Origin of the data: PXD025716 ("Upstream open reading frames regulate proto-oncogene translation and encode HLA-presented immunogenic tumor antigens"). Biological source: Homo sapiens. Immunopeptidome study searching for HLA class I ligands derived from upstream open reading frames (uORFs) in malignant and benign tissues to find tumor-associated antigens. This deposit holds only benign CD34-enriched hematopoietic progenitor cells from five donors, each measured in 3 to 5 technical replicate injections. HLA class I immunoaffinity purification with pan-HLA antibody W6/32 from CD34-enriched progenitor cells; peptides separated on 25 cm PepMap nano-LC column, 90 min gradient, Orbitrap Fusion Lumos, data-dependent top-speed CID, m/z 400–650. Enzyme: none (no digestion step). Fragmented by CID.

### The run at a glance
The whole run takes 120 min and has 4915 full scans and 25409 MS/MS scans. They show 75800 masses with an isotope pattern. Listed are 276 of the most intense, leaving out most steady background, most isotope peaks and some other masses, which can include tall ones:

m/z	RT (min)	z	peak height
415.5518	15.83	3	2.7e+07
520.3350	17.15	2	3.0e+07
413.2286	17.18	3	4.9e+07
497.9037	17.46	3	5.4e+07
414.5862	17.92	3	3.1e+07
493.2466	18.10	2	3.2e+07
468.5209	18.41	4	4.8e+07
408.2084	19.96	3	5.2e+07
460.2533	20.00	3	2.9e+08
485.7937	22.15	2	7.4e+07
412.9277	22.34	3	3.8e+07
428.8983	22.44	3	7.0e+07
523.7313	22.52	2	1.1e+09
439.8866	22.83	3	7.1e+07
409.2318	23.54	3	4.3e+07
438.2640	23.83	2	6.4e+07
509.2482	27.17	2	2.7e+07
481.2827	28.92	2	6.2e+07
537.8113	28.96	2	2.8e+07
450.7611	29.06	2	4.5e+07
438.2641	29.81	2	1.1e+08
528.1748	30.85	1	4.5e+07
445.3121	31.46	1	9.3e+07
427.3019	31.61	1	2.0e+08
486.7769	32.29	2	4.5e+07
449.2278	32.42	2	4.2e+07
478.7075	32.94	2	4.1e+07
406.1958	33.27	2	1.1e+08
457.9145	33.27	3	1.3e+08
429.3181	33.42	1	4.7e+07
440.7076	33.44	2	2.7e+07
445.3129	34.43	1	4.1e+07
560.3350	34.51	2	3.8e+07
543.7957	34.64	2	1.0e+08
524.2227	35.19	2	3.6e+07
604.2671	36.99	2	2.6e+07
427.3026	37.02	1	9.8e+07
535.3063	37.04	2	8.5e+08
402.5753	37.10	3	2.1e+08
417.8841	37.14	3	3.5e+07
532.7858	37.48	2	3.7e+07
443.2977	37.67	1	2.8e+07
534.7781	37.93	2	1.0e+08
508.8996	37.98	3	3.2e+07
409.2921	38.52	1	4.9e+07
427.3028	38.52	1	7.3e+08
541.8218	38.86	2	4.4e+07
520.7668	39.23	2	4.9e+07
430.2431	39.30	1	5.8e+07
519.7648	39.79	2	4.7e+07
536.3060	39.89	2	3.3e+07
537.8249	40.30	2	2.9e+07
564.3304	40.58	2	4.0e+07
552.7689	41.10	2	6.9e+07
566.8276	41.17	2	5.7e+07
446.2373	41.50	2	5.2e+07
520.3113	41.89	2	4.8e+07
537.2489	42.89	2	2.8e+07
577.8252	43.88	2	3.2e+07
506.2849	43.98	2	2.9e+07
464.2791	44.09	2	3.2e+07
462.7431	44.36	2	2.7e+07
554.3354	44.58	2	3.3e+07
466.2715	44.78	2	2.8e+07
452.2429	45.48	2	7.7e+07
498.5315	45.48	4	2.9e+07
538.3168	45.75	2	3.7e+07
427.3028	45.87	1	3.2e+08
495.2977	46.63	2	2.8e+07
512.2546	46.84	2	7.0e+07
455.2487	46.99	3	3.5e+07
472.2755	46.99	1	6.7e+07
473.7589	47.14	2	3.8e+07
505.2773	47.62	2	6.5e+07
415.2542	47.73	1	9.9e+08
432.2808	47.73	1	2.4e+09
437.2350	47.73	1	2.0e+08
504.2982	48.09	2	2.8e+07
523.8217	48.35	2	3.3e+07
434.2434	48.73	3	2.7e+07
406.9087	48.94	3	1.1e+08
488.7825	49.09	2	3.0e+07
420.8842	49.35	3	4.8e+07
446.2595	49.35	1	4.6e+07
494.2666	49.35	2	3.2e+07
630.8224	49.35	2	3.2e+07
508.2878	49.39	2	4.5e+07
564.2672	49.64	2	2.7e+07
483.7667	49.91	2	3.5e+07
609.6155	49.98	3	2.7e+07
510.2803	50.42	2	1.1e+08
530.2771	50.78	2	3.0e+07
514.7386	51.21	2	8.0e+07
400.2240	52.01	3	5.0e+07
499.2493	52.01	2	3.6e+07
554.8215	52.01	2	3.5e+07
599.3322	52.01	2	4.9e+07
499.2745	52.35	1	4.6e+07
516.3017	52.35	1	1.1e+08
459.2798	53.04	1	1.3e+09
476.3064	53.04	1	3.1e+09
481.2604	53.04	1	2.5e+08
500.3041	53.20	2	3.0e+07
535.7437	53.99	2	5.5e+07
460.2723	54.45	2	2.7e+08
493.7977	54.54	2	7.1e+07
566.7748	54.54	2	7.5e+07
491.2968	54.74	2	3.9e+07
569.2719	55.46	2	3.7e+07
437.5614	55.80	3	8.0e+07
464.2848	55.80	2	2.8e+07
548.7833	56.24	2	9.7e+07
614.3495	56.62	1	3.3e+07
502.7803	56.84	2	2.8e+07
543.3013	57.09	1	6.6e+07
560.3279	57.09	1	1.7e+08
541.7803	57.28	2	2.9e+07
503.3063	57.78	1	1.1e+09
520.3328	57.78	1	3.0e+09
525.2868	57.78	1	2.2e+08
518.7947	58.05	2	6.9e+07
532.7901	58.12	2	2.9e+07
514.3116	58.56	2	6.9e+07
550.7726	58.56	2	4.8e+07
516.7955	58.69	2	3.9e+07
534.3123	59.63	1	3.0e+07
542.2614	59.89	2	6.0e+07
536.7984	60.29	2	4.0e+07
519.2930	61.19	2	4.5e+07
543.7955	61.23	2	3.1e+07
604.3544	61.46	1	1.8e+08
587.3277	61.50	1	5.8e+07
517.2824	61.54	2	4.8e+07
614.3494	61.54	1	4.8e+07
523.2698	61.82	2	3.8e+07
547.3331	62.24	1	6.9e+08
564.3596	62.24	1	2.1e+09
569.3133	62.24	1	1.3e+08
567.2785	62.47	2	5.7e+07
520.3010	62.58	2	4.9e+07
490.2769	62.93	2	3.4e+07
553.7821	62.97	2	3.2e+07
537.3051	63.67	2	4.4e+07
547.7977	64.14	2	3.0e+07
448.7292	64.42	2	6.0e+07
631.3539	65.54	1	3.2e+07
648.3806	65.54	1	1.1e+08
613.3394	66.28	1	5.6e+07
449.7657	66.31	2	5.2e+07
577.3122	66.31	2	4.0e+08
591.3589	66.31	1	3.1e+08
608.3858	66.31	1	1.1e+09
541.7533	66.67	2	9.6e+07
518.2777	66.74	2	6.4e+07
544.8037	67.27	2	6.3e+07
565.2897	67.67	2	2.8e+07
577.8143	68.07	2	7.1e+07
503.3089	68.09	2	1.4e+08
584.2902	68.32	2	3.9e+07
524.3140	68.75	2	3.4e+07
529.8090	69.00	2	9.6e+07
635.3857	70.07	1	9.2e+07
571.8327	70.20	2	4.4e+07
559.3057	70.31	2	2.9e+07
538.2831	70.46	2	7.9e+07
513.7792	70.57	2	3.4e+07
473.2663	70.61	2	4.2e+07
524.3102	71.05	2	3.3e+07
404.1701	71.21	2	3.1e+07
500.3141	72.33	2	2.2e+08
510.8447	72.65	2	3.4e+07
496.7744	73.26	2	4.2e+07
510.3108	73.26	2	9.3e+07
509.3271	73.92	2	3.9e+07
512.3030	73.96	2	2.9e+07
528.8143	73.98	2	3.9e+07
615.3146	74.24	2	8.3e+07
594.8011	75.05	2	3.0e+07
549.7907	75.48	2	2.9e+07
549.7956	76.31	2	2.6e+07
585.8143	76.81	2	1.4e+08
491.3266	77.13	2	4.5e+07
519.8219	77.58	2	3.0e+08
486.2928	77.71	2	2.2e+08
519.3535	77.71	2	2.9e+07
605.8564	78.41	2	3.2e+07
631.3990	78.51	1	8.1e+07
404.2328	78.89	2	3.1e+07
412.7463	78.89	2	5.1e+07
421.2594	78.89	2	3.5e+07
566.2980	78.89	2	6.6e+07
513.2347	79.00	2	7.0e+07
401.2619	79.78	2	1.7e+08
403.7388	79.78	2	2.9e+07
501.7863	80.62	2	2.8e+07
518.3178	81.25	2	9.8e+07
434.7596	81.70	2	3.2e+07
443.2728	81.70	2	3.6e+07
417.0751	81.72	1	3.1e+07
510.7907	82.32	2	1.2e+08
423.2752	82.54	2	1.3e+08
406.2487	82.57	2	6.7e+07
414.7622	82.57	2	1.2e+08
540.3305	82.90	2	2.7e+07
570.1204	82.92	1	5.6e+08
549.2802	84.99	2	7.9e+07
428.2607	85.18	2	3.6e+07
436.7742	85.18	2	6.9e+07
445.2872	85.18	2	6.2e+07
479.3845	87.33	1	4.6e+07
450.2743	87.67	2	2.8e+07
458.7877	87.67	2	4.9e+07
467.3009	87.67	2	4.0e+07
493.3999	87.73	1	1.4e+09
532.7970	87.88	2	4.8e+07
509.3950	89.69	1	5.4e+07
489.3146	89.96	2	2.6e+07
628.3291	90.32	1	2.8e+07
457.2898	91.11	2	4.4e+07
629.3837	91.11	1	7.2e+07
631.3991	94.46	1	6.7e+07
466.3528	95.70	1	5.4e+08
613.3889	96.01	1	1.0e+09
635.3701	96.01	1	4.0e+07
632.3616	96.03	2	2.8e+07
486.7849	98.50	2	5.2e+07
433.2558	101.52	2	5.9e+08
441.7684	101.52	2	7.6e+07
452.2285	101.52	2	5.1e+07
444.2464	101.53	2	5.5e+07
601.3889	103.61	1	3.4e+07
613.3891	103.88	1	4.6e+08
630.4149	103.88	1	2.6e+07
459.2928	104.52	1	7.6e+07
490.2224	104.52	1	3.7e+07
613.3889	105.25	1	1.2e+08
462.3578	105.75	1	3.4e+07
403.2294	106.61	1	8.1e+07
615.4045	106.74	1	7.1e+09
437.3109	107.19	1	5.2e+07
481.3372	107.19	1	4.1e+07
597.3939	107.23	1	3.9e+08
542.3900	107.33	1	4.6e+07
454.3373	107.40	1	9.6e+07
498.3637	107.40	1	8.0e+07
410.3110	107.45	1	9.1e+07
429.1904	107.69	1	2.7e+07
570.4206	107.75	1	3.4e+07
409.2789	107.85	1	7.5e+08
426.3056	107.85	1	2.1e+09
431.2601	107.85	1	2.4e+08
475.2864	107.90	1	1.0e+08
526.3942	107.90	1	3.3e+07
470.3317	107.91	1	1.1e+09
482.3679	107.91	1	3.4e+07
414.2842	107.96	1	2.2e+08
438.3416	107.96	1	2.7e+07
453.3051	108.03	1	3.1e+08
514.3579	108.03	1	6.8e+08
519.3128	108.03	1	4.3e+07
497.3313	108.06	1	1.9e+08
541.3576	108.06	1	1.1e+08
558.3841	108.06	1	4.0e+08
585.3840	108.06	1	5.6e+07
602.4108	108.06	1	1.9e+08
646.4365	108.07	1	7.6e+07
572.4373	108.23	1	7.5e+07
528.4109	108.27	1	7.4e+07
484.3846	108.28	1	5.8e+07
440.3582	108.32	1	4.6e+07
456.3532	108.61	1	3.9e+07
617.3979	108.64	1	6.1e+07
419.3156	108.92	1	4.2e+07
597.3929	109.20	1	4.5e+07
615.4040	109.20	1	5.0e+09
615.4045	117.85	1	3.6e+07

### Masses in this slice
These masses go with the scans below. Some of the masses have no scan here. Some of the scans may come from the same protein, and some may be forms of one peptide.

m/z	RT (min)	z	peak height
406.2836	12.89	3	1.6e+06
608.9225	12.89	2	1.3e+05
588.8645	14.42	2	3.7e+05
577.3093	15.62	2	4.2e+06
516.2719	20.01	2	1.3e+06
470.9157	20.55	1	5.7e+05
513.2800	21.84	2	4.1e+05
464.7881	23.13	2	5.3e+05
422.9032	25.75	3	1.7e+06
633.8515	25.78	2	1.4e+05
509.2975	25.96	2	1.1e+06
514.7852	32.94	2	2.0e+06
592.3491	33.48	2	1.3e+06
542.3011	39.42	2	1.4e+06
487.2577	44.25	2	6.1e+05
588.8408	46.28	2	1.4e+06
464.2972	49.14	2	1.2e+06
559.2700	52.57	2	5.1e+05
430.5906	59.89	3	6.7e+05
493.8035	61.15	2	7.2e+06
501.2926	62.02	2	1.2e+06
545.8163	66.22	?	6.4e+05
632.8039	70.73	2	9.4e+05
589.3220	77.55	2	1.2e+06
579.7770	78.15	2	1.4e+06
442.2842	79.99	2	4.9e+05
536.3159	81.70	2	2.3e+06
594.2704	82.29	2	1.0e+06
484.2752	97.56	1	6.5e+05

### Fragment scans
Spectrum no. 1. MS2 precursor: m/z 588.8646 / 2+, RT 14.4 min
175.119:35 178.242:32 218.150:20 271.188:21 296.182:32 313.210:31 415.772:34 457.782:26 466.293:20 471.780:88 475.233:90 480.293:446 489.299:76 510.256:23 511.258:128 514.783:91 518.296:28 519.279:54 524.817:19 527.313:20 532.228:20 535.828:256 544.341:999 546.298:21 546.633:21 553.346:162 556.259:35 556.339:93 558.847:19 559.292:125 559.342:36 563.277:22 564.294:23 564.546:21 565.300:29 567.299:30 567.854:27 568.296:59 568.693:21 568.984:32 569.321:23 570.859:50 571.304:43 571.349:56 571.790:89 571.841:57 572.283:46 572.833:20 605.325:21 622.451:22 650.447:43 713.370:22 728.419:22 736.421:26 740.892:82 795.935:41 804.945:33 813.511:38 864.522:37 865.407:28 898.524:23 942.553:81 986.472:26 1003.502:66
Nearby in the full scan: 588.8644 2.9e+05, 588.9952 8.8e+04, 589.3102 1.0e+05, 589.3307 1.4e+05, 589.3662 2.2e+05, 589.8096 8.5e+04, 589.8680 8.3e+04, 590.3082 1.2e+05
Possible sequences:
1) RRKLIYEKA 99%
Protein: Large ribosomal subunit protein uL30 (RPL7, P18124)
Interpreted peaks: y2 = 218.150, y4 = 510.256, y6 = 736.421, y7 = 864.522, b2 = 313.210, b6^2 = 415.772, b7^2 = 480.293, b8^2 = 544.341, y5-H2O = 605.325, b2-NH3 = 296.182, b5-NH3 = 650.447, b6-NH3 = 813.511, b7-NH3 = 942.553, b7-NH3^2 = 471.780, b8-NH3^2 = 535.828, internal LIYE = 519.279

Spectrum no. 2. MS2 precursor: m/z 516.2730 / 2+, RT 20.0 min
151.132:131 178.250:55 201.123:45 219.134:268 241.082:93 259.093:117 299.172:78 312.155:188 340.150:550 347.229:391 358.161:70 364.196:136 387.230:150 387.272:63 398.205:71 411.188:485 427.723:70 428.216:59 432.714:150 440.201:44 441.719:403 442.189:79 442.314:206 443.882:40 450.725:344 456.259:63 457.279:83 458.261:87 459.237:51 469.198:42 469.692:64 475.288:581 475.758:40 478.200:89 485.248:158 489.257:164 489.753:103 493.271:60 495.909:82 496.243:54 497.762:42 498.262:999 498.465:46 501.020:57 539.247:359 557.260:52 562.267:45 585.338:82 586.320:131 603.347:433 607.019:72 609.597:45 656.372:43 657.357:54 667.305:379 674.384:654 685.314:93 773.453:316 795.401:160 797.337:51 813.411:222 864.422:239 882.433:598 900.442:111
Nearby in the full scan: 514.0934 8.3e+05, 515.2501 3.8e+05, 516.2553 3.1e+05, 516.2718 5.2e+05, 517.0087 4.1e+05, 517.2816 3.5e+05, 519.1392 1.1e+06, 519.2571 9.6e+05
Possible sequences:
1) EEVAQQKSL 99%
Protein: Plectin (PLEC, Q15149)
Interpreted peaks: y2 = 219.134, y3 = 347.229, y4 = 475.288, y5 = 603.347, y6 = 674.384, y7 = 773.453, y7^2 = 387.230, b2 = 259.093, b3 = 358.161, b5 = 557.260, b6 = 685.314, b7 = 813.411, b8 = 900.442, b8^2 = 450.725, y2-H2O = 201.123, y4-H2O = 457.279, y4-NH3 = 458.261, y5-H2O = 585.338, y5-NH3 = 586.320, y6-H2O = 656.372, y6-NH3 = 657.357, b2-H2O = 241.082, b3-H2O = 340.150, b4-H2O = 411.188, b5-H2O = 539.247, b6-H2O = 667.305, b7-H2O = 795.401, b7-H2O^2 = 398.205, b8-H2O = 882.433, b8-H2O^2 = 441.719, internal VAQ = 299.172, internal EVAQ = 428.216, internal AQQK = 456.259

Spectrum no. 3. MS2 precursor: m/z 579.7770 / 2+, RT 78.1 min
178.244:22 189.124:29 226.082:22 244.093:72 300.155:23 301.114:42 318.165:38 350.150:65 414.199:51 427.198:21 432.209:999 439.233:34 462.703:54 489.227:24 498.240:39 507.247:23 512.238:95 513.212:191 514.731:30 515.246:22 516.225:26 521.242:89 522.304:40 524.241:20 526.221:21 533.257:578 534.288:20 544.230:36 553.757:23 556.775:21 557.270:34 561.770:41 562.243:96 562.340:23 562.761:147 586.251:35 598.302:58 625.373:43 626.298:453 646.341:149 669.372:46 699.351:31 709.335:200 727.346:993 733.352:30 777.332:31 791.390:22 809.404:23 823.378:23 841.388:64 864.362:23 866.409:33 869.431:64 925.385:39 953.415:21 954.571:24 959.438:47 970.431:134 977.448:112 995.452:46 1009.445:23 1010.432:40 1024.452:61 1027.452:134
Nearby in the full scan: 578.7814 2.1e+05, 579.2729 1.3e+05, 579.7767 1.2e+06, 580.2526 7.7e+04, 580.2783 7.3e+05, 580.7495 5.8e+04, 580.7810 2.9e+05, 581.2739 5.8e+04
Possible sequences:
1) YWYLTNEGI 99%
Protein: Plectin (PLEC, Q15149) (or a close relative)
Interpreted peaks: y2 = 189.124, y3 = 318.165, y4 = 432.209, y5 = 533.257, y6 = 646.341, y7 = 809.404, b2 = 350.150, b3 = 513.212, b4 = 626.298, b5 = 727.346, b6 = 841.388, b7 = 970.431, b8 = 1027.452, y3-H2O = 300.155, y4-H2O = 414.199, y5-H2O = 515.246, y5-NH3 = 516.225, y7-H2O = 791.390, b5-H2O = 709.335, b6-H2O = 823.378, b8-H2O = 1009.445, b8-NH3 = 1010.432, a4 = 598.302, a5 = 699.351, internal NE-H2O = 226.082, internal NE = 244.093, internal NEG = 301.114

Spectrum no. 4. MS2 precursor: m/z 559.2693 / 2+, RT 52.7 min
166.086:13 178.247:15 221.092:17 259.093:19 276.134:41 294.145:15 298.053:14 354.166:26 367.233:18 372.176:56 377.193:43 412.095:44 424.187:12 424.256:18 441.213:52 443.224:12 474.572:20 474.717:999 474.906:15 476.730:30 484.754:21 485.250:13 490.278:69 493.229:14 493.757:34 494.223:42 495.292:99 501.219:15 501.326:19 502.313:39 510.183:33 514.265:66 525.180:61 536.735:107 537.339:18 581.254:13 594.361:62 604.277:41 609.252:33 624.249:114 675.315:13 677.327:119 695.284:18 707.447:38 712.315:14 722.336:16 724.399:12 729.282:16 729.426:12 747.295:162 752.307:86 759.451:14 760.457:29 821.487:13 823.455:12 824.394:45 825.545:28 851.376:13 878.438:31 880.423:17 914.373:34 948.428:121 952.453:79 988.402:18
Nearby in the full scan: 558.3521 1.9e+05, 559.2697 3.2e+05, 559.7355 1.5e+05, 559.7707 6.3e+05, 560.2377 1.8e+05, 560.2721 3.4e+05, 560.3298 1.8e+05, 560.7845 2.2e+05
Possible sequences:
1) KENAAYFQF 90%
Protein: Plectin (PLEC, Q15149) (or a close relative)
Interpreted peaks: y1 = 166.086, y2 = 294.145, y3 = 441.213, y4 = 604.277, y5 = 675.315, b4 = 443.224, b5 = 514.265, b6 = 677.327, b7 = 824.394, b8 = 952.453, b8^2 = 476.730, y2-H2O = 276.134, y3-NH3 = 424.187

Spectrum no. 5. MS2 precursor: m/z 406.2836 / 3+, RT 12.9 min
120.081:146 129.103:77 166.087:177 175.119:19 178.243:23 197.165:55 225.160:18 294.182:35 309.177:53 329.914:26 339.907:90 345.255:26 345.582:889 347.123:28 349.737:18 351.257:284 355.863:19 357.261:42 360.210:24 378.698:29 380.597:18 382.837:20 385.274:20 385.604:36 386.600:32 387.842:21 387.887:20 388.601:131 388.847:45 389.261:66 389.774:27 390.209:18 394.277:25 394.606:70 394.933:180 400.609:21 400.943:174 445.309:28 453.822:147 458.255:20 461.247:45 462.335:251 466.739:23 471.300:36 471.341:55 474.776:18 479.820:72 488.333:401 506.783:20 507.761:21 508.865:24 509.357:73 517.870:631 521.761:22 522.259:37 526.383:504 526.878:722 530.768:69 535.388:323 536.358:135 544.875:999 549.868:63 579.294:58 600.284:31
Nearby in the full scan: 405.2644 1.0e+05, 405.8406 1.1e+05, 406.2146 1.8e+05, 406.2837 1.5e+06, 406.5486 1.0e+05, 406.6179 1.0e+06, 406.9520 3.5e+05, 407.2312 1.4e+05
Possible sequences:
1) KIKRLRKKF 99%
Protein: Large ribosomal subunit protein uL30 (RPL7, P18124)
Interpreted peaks: y1 = 166.087, y2 = 294.182, y7^2 = 488.333, y8^2 = 544.875, b4 = 526.383, b7^2 = 462.335, y7-NH3^2 = 479.820, y8-NH3^2 = 536.358, b2-NH3 = 225.160, b4-NH3 = 509.357, b6-NH3^2 = 389.774, b7-NH3^2 = 453.822, b8-NH3^2 = 517.870, parent-NH3^3 = 400.609, imm(F) = 120.081

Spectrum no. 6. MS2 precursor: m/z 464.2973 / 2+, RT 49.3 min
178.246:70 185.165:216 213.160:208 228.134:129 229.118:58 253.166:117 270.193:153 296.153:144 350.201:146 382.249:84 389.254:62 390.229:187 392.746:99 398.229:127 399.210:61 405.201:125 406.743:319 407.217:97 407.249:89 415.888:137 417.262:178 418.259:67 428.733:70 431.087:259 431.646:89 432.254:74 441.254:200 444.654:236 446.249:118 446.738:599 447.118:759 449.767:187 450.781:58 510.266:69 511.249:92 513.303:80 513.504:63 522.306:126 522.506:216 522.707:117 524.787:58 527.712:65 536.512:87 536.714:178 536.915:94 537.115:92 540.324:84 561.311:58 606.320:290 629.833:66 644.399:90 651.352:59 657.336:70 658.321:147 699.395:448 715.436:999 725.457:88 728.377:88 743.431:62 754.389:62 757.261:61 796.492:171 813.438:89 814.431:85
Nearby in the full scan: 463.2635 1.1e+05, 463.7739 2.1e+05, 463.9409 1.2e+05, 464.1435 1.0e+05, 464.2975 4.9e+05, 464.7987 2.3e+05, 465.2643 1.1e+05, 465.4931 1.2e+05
Possible sequences:
1) VLAEKLAAI 98%
Protein: Plectin (PLEC, Q15149)
Interpreted peaks: y6 = 644.399, y7 = 715.436, b2 = 213.160, b7 = 725.457, b8 = 796.492, a2 = 185.165

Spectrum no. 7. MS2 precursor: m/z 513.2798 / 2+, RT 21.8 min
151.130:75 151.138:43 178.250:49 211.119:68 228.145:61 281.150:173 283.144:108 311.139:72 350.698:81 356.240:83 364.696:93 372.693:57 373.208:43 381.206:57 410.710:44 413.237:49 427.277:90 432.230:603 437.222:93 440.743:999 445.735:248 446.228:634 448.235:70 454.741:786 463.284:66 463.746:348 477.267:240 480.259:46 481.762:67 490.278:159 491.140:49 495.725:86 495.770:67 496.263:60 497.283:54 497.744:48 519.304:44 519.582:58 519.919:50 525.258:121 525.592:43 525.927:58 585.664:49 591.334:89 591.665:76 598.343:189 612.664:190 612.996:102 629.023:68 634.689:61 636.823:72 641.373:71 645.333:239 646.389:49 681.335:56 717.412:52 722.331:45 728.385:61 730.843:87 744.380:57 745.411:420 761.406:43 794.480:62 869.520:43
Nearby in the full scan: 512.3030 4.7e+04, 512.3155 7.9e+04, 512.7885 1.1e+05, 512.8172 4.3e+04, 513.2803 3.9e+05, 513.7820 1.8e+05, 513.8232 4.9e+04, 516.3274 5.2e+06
Possible sequences:
1) ARKAGNFYV 99%
Protein: Large ribosomal subunit protein uL30 (RPL7, P18124)
Interpreted peaks: y2 = 281.150, b2 = 228.145, b3 = 356.240, b4 = 427.277, b6 = 598.343, b7 = 745.411, b7^2 = 373.208, b8^2 = 454.741, b2-NH3 = 211.119, b7-NH3 = 728.385, b7-NH3^2 = 364.696, b8-H2O^2 = 445.735, b8-NH3^2 = 446.228, a7 = 717.412

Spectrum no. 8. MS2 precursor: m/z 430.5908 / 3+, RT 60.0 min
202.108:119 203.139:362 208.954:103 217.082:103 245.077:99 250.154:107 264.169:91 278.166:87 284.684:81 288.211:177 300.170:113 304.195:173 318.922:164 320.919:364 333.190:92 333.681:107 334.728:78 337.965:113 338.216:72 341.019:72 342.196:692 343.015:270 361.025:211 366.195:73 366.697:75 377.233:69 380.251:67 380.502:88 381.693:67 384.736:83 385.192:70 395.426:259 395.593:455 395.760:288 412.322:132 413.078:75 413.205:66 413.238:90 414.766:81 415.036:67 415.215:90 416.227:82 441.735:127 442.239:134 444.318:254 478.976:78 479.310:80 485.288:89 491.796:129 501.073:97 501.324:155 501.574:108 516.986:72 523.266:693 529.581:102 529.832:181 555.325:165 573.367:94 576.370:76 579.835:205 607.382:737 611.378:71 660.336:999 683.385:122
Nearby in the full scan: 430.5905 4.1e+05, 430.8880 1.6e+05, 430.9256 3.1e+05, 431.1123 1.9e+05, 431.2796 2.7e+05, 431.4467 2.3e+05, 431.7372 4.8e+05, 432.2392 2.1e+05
Possible sequences:
1) GRLDLQYAKLL 99%
Protein: Plectin (PLEC, Q15149)
Interpreted peaks: y4 = 444.318, y5 = 607.382, y5^2 = 304.195, b4 = 442.239, b5 = 555.325, b5^2 = 278.166, b6 = 683.385, b6^2 = 342.196, b10^2 = 579.835, b6-H2O^2 = 333.190, b6-NH3^2 = 333.681, b7-NH3^2 = 415.215

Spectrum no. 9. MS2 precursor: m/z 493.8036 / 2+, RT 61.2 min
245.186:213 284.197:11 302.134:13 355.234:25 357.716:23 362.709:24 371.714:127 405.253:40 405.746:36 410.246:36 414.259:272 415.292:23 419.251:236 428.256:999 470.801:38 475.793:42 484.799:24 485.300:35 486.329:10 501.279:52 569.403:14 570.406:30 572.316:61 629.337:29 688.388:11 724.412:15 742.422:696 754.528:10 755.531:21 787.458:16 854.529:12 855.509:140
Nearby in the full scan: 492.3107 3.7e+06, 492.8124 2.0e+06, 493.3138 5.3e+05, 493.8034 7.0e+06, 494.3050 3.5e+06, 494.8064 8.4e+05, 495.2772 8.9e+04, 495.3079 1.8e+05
Possible sequences:
1) GRSSIAGLLL 80%
2) GRSVTAGIII 15%
Another sequence also explains some of the peaks.
Protein: Plectin (PLEC, Q15149), if the peptide is right
Interpreted peaks under the best match: y2 = 245.186, y4 = 415.292, y5 = 486.329, b5 = 501.279, b6 = 572.316, b7 = 629.337, b8 = 742.422, b8^2 = 371.714, b9 = 855.509, b9^2 = 428.256, b8-H2O = 724.412, b8-H2O^2 = 362.709, b9-H2O^2 = 419.251, parent-H2O^2 = 484.799, internal GLL = 284.197, internal IAGL = 355.234

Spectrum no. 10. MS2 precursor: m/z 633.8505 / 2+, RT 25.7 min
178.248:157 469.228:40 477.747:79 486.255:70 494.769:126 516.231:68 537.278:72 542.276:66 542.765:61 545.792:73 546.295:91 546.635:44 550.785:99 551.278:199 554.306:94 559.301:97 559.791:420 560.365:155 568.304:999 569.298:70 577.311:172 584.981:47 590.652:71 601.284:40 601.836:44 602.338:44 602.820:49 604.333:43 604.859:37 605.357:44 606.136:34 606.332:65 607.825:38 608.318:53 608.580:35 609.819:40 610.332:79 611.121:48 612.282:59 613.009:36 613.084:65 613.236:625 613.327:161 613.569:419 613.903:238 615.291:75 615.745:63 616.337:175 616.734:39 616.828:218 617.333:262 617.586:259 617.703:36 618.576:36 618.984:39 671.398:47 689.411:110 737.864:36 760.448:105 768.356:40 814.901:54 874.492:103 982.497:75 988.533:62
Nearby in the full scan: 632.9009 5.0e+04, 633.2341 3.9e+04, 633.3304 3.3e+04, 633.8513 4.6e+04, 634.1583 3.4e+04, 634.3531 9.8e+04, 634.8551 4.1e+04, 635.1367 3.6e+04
Possible sequences:
1) KRFKEANNFL 99%
Protein: Large ribosomal subunit protein uL30 (RPL7, P18124)
Interpreted peaks: y8 = 982.497, b4 = 560.365, b5 = 689.411, b6 = 760.448, b7 = 874.492, b8 = 988.533, b8^2 = 494.769, b9^2 = 568.304, b5-H2O = 671.398, b8-NH3^2 = 486.255, b9-H2O^2 = 559.301, b9-NH3^2 = 559.791

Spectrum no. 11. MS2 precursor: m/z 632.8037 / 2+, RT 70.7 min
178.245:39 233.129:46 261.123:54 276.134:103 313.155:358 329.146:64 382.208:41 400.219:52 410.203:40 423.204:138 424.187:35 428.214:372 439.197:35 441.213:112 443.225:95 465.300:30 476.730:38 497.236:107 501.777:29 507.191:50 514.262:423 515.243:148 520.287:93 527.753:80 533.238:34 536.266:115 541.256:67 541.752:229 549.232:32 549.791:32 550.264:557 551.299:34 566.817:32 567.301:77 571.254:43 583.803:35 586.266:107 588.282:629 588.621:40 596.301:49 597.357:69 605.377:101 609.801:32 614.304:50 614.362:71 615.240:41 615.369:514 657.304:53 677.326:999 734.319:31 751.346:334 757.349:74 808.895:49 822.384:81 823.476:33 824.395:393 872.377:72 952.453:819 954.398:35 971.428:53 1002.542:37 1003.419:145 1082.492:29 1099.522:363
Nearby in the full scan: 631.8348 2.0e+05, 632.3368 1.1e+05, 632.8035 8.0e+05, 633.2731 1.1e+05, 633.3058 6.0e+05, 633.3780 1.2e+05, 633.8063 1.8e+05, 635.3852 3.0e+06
Against scan 4, the neutral mass is about 147.07 Da heavier. Shared peaks include that scan's b4, b5, b6, b7, b8 and b8^2. Shifted by that mass: that scan's y1 to 313.155 (y2 here), y2 to 441.213 (y3 here), y3 to 588.282 (y4 here), y4 to 751.346 (y5 here), y5 to 822.384 (y6 here).
Possible sequences:
1) KENAAYFQFF 99%
Protein: Plectin (PLEC, Q15149) (or a close relative)
Interpreted peaks: y2 = 313.155, y3 = 441.213, y4 = 588.282, y5 = 751.346, y6 = 822.384, b4 = 443.225, b5 = 514.262, b6 = 677.326, b7 = 824.395, b8 = 952.453, b8^2 = 476.730, b9 = 1099.522, b9^2 = 550.264, y3-H2O = 423.204, y3-NH3 = 424.187, y4-NH3 = 571.254, y5-NH3 = 734.319, b5-NH3 = 497.236, b9-NH3 = 1082.492, b9-H2O^2 = 541.256, b9-NH3^2 = 541.752, internal FQ = 276.134, internal YFQ = 439.197, internal YFQF = 586.266

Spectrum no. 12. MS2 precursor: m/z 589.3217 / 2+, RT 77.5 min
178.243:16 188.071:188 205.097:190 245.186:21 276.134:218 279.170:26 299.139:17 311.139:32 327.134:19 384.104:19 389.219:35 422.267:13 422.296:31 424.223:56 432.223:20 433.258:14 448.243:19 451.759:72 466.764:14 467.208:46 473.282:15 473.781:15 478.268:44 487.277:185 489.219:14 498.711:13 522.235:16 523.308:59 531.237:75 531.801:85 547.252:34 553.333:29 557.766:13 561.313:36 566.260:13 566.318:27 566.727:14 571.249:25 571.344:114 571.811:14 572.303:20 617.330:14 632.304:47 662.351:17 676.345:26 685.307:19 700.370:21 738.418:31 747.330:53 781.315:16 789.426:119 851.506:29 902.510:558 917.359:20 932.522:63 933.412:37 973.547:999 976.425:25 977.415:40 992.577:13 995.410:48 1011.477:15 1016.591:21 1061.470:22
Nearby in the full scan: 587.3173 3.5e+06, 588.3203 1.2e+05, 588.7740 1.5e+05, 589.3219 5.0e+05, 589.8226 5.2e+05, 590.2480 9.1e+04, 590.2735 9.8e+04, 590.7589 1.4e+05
Possible sequences:
1) RYLQDLLAW 99%
Protein: Plectin (PLEC, Q15149)
Interpreted peaks: y1 = 205.097, y2 = 276.134, y3 = 389.219, y5 = 617.330, b3 = 433.258, b4 = 561.313, b5 = 676.345, b6 = 789.426, b7 = 902.510, b7^2 = 451.759, b8 = 973.547, b8^2 = 487.277, b8-H2O^2 = 478.268
Probable second peptide in the scan: QLQDFDWQV, charge 2, m/z 589.77; its peaks: y3 = 432.223, y4 = 547.252, b5 = 632.304, b6 = 747.330, b7 = 933.412, b8 = 1061.470

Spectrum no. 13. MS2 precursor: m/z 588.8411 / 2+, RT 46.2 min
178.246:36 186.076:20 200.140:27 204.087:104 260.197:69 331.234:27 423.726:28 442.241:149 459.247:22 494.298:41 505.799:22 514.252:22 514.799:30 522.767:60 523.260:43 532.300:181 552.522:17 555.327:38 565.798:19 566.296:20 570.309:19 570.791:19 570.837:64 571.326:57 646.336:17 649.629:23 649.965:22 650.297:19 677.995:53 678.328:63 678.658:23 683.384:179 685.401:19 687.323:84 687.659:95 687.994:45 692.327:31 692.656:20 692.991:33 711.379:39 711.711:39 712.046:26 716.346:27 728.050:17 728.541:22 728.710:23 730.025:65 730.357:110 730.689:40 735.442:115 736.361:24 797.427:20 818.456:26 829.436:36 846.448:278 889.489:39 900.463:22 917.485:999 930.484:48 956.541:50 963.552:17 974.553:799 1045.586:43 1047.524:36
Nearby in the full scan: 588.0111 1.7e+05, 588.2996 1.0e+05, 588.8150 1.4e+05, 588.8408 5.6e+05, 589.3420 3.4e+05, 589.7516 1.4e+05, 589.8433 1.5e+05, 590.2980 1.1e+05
Relative to scan 8, the neutral mass is about 113.08 Da lighter. The peaks in common include scan 8's b4, b5 and b6. Shifted by that mass: that scan's y4 to 331.234 (y3 here), y5 to 494.298 (y4 here).
Possible sequences:
1) GRLDLQYAKL 99%
Protein: Plectin (PLEC, Q15149)
Interpreted peaks: y2 = 260.197, y3 = 331.234, y4 = 494.298, y6 = 735.442, y8 = 963.552, b4 = 442.241, b5 = 555.327, b6 = 683.384, b7 = 846.448, b7^2 = 423.726, b8 = 917.485, b8^2 = 459.247, b9 = 1045.586, b8-NH3 = 900.463, a7 = 818.456, a8 = 889.489, internal AK = 200.140

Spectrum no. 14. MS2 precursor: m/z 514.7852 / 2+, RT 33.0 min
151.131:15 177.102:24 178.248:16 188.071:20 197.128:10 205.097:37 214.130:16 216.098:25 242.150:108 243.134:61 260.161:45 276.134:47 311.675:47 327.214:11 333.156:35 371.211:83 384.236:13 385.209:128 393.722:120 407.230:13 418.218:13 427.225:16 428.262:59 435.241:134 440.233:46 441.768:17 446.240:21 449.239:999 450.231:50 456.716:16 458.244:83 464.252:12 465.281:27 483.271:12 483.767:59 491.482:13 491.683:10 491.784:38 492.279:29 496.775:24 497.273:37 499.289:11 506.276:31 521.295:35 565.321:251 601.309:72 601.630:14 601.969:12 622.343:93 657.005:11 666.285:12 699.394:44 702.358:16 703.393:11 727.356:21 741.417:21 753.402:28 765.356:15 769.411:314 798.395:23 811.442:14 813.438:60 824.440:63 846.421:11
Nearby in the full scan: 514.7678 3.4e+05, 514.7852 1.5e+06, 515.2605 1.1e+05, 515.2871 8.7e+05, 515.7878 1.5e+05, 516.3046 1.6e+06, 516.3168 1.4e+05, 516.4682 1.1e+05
Possible sequences:
1) GRITHGFQL 99%
Protein: CCR4-NOT transcription complex subunit 6-like (CNOT6L, Q96LI5)
Interpreted peaks: y2 = 260.161, y3 = 407.230, y4 = 464.252, y5 = 601.309, y6 = 702.358, b2 = 214.130, b3 = 327.214, b4 = 428.262, b5 = 565.321, b6 = 622.343, b6^2 = 311.675, b7 = 769.411, b7^2 = 385.209, b8^2 = 449.239, y2-H2O = 242.150, y2-NH3 = 243.134, y4-H2O = 446.240, b8-H2O^2 = 440.233, a7 = 741.417, parent-NH3^2 = 506.276, internal GF-CO = 177.102, internal GF = 205.097, internal FQ = 276.134, internal GFQ = 333.156

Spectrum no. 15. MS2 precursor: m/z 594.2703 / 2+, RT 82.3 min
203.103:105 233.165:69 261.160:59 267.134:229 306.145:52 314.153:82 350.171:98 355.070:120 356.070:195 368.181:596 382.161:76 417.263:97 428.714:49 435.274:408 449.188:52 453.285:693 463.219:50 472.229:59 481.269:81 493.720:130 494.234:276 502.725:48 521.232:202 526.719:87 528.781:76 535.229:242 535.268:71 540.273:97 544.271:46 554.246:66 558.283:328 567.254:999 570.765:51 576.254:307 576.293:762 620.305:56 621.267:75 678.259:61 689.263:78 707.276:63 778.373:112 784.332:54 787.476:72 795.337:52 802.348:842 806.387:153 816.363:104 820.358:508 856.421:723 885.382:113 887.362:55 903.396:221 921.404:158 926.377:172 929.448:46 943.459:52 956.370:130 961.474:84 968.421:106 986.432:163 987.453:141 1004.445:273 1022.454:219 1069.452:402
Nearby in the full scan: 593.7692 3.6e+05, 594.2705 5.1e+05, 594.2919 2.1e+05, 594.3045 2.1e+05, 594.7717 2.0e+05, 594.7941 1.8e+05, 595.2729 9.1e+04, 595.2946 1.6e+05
Possible sequences: none found

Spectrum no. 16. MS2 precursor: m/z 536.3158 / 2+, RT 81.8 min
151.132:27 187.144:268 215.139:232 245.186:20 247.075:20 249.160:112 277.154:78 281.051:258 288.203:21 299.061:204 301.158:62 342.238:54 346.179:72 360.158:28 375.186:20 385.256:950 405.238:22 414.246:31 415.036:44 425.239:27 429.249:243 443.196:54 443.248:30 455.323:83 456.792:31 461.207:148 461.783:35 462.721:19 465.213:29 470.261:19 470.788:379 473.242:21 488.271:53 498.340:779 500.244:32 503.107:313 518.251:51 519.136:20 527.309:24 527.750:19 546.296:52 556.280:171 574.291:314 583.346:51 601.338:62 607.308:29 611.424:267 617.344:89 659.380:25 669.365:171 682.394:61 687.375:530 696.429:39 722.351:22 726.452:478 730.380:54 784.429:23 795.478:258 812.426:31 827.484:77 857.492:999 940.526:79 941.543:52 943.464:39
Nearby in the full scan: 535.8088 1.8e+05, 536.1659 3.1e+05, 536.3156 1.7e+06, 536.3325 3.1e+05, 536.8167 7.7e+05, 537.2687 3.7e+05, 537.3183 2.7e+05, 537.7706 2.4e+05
Possible sequences:
1) TLMDILPRI 99%
Protein: WD repeat-containing protein 81 (WDR81, Q562E7)
Interpreted peaks: y2 = 288.203, y3 = 385.256, y4 = 498.340, y5 = 611.424, y6 = 726.452, y7 = 857.492, y7^2 = 429.249, b2 = 215.139, b3 = 346.179, b4 = 461.207, b5 = 574.291, b6 = 687.375, b7 = 784.429, b8 = 940.526, b4-H2O = 443.196, b5-H2O = 556.280, b6-H2O = 669.365, a2 = 187.144, a5 = 546.296, a6 = 659.380, parent-H2O^2 = 527.309, internal MD = 247.075, internal LMD = 360.158, internal LMDI = 473.242
Probable second peptide in the scan: LLNEILEQV, charge 2, m/z 535.81; its peaks: y3 = 375.186, b4 = 470.261, y4 = 488.271, b5 = 583.346, b6 = 696.429

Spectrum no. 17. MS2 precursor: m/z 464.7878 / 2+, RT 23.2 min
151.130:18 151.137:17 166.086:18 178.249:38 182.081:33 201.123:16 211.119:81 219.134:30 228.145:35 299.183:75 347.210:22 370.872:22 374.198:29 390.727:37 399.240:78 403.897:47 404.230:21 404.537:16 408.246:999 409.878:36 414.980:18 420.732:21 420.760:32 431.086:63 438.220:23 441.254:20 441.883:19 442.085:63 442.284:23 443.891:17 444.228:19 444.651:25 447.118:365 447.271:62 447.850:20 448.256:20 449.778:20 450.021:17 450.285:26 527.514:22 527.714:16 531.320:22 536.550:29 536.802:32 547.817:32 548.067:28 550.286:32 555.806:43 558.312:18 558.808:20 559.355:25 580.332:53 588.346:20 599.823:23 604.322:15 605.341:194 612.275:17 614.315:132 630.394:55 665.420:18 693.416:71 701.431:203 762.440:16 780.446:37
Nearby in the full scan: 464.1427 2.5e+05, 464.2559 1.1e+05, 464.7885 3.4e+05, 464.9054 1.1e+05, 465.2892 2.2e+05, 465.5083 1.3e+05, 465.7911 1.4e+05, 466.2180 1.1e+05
Possible sequences:
1) ARAAARLSL 98%
Protein: Platelet glycoprotein Ib beta chain (GP1BB, P13224)
Interpreted peaks: y2 = 219.134, y5 = 559.355, y6 = 630.394, y7 = 701.431, b2 = 228.145, b3 = 299.183, b5 = 441.254, b8^2 = 399.240, y2-H2O = 201.123, y8-NH3^2 = 420.760, b2-NH3 = 211.119, b6-NH3 = 580.332, b7-NH3 = 693.416, b7-NH3^2 = 347.210, b8-NH3 = 780.446, b8-NH3^2 = 390.727

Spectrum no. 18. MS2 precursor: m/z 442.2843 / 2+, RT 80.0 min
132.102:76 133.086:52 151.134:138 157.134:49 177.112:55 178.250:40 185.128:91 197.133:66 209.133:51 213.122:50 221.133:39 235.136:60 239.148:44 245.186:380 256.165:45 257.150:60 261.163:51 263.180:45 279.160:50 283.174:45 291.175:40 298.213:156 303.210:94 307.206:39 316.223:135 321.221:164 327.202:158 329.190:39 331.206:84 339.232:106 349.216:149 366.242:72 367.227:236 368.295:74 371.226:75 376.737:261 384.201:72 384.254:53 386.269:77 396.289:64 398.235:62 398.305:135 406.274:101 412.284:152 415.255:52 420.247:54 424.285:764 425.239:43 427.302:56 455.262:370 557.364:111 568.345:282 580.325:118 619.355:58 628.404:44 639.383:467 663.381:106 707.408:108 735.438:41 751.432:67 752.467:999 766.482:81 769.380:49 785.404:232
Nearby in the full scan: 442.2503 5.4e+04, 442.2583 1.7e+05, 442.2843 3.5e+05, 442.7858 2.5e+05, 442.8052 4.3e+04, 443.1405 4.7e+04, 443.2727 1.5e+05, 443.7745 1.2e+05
Possible sequences:
1) ALAAQLALL 95%
Protein: Platelet glycoprotein Ib beta chain (GP1BB, P13224)
Interpreted peaks: y1 = 132.102, y2 = 245.186, y3 = 316.223, y5 = 557.364, y6 = 628.404, b2 = 185.128, b3 = 256.165, b4 = 327.202, b5 = 455.262, b6 = 568.345, b7 = 639.383, b8 = 752.467, y3-H2O = 298.213, b8-NH3 = 735.438, a2 = 157.134

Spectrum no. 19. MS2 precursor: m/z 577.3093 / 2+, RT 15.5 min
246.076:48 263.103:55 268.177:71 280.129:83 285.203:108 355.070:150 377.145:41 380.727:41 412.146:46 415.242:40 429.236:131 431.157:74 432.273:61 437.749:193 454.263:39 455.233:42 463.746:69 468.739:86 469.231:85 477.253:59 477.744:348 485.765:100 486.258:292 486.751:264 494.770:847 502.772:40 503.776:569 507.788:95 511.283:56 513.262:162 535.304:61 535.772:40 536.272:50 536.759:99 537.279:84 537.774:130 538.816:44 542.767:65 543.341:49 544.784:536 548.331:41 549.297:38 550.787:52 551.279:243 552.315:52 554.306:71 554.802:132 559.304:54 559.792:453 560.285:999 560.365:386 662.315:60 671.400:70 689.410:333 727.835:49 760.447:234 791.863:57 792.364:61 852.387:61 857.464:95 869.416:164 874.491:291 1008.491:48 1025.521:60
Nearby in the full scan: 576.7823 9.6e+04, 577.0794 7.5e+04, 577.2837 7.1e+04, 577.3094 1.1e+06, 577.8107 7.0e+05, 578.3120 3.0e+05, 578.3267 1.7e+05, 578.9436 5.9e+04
Relative to scan 10, this peptide measures about 113.08 Da lighter. The peaks in common include that scan's b4, b5, b6, b7 and b8^2. Shifted by that mass: that scan's y8 to 869.416 (y7 here).
Possible sequences:
1) KRFKEANNF 99%
Protein: Large ribosomal subunit protein uL30 (RPL7, P18124)
Interpreted peaks: y2 = 280.129, y7 = 869.416, y8 = 1025.521, y8^2 = 513.262, b2 = 285.203, b3 = 432.273, b4 = 560.365, b5 = 689.410, b6 = 760.447, b6^2 = 380.727, b7 = 874.491, b7^2 = 437.749, b8^2 = 494.770, y2-NH3 = 263.103, y3-NH3 = 377.145, y7-NH3 = 852.387, y8-NH3 = 1008.491, b2-NH3 = 268.177, b3-NH3 = 415.242, b4-NH3 = 543.341, b5-H2O = 671.400, b7-NH3 = 857.464, b7-NH3^2 = 429.236, b8-H2O^2 = 485.765, b8-NH3^2 = 486.258

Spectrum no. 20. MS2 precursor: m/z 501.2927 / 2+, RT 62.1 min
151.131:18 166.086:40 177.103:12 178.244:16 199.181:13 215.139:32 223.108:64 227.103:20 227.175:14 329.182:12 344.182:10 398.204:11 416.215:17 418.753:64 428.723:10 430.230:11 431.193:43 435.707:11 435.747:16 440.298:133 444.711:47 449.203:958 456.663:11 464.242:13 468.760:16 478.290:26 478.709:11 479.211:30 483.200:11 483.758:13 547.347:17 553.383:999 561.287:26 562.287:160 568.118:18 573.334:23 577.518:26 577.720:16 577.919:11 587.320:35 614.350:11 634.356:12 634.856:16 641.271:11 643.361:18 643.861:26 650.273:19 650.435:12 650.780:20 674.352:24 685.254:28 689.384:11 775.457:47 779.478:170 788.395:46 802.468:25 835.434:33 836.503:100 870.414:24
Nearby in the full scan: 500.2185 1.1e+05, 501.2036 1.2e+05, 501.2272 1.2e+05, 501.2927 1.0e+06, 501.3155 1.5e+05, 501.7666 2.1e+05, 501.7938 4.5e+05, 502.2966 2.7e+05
Possible sequences:
1) GRILLPEGF 99%
Protein: WD repeat-containing protein 81 (WDR81, Q562E7)
Interpreted peaks: y1 = 166.086, y2 = 223.108, y4 = 449.203, y5 = 562.287, b4 = 440.298, b5 = 553.383, b6 = 650.435, b7 = 779.478, b8 = 836.503, b8^2 = 418.753, y4-H2O = 431.193, internal IL-CO = 199.181, internal PE = 227.103, internal IL = 227.175

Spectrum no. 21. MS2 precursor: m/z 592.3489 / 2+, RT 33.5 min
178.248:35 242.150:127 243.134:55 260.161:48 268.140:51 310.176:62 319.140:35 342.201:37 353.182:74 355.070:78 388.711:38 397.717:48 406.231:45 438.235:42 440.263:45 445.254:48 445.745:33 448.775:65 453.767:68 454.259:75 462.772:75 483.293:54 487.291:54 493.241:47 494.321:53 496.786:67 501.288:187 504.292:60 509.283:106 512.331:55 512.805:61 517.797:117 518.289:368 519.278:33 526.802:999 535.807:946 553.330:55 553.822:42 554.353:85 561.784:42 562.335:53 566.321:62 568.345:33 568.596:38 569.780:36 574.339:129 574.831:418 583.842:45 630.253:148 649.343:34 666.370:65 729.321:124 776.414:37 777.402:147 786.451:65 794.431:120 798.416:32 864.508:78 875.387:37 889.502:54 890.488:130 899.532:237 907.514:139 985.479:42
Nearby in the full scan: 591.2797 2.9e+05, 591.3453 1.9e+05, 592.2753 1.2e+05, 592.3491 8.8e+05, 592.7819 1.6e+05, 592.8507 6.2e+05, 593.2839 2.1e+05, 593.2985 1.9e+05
Possible sequences:
1) QRLREQLQL 99%
Protein: Plectin (PLEC, Q15149)
Interpreted peaks: y2 = 260.161, y6 = 786.451, y7 = 899.532, b4 = 554.353, b5^2 = 342.201, b6^2 = 406.231, b7^2 = 462.772, b8^2 = 526.802, y2-H2O = 242.150, y2-NH3 = 243.134, y4-H2O = 483.293, b2-NH3 = 268.140, b5-NH3 = 666.370, b6-NH3 = 794.431, b6-NH3^2 = 397.717, b7-NH3 = 907.514, b7-H2O^2 = 453.767, b7-NH3^2 = 454.259, b8-H2O^2 = 517.797, b8-NH3^2 = 518.289, parent-NH3^2 = 583.842

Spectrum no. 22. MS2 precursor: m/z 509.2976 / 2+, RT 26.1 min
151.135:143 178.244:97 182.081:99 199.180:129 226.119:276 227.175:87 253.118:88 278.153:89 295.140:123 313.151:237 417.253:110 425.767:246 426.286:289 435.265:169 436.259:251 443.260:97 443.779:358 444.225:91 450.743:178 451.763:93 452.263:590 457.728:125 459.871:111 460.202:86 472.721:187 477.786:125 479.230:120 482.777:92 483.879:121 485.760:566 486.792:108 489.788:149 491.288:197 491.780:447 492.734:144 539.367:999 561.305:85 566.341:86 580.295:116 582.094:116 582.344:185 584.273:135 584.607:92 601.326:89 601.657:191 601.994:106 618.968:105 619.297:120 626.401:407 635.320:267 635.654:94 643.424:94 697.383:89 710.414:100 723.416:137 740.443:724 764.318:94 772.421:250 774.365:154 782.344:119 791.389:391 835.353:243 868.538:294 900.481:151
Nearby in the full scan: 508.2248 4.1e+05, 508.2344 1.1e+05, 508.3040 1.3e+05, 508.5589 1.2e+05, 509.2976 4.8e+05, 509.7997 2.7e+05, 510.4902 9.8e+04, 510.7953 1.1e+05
Possible sequences:
1) GRLVLSNKM 99%
Protein: Protein CASP (CUX1, Q13948)
Interpreted peaks: y2 = 278.153, y4 = 479.230, b4 = 426.286, b5 = 539.367, b6 = 626.401, b7 = 740.443, b8 = 868.538, b7-NH3 = 723.416, b8-H2O^2 = 425.767, internal LSNK = 443.260

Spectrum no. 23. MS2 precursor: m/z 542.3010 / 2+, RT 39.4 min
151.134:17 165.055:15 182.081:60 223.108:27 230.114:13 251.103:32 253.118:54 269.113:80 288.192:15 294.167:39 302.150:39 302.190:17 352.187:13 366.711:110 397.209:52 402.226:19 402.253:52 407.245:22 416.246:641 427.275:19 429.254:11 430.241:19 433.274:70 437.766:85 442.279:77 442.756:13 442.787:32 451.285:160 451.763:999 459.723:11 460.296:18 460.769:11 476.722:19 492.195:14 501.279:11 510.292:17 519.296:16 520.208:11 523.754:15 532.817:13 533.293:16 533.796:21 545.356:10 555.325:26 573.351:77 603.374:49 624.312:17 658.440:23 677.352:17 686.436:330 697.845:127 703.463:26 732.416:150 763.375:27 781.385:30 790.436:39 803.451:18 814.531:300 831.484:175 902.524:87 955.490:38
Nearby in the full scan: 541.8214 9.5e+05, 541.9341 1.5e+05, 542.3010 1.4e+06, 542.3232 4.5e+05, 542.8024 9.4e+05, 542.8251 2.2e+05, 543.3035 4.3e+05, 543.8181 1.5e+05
Possible sequences:
1) HRLPVEVAY 99%
Protein: Plectin (PLEC, Q15149)
Interpreted peaks: y1 = 182.081, y2 = 253.118, y3 = 352.187, y6 = 677.352, y7 = 790.436, b2 = 294.167, b5 = 603.374, b5^2 = 302.190, b6 = 732.416, b6^2 = 366.711, b7 = 831.484, b7^2 = 416.246, b8 = 902.524, b8^2 = 451.763, b8-H2O^2 = 442.756, parent-H2O^2 = 533.293
Probable second peptide in the scan: GRVFIIKSY, charge 2, m/z 541.82; its peaks: y2 = 269.113, y3 = 397.209, y4 = 510.292, b5 = 573.351, b6 = 686.436, b7 = 814.531

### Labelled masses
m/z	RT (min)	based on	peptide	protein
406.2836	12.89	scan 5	KIKRLRKKF	RPL7
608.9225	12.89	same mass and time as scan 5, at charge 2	KIKRLRKKF	RPL7
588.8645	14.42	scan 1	RRKLIYEKA	RPL7
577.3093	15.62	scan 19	KRFKEANNF	RPL7
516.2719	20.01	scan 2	EEVAQQKSL	PLEC
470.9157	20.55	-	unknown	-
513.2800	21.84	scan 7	ARKAGNFYV	RPL7
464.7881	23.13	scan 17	ARAAARLSL	GP1BB
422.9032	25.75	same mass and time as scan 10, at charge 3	KRFKEANNFL	RPL7
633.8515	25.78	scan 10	KRFKEANNFL	RPL7
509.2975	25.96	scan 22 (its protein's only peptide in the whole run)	GRLVLSNKM	CUX1 (rests on one peptide)
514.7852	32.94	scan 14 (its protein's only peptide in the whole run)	GRITHGFQL	CNOT6L (rests on one peptide)
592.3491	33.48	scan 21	QRLREQLQL	PLEC
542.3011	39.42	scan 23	HRLPVEVAY	PLEC
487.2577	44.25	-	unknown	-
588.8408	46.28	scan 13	GRLDLQYAKL	PLEC
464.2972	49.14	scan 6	VLAEKLAAI	PLEC
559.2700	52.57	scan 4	KENAAYFQF	PLEC (or a close relative)
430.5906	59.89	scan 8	GRLDLQYAKLL	PLEC
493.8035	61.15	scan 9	GRSSIAGLLL (uncertain)	PLEC, if the peptide is right
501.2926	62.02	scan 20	GRILLPEGF	WDR81
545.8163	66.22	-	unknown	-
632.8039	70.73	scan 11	KENAAYFQFF	PLEC (or a close relative)
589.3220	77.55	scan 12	RYLQDLLAW	PLEC
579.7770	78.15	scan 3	YWYLTNEGI	PLEC (or a close relative)
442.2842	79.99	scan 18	ALAAQLALL	GP1BB
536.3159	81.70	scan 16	TLMDILPRI	WDR81
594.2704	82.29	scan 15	unknown	-
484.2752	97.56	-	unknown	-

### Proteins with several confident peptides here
- Scans 1, 5, 7, 10 and 19: 5 peptides of Large ribosomal subunit protein uL30 (RPL7, P18124). These scans cover residues 29-37, 46-54, 75-83 and 199-208 of its 248 residues.
- Scans 2, 3, 4, 6, 8, 11, 12, 13, 21 and 23: 10 peptides of Plectin (PLEC, Q15149). These scans cover residues 71-79, 660-668, 732-742, 856-865, 1786-1794, 1971-1979, 2729-2737 and 4196-4204 of its 4684 residues. 3 of the peptides could also come from a close relative. Scan 9 may belong here too.
- Scans 16 and 20: 2 peptides of WD repeat-containing protein 81 (WDR81, Q562E7). These scans cover residues 717-725 and 1360-1368 of its 1941 residues.
- Scans 17 and 18: 2 peptides of Platelet glycoprotein Ib beta chain (GP1BB, P13224). These scans cover residues 150-158 and 184-192 of its 206 residues.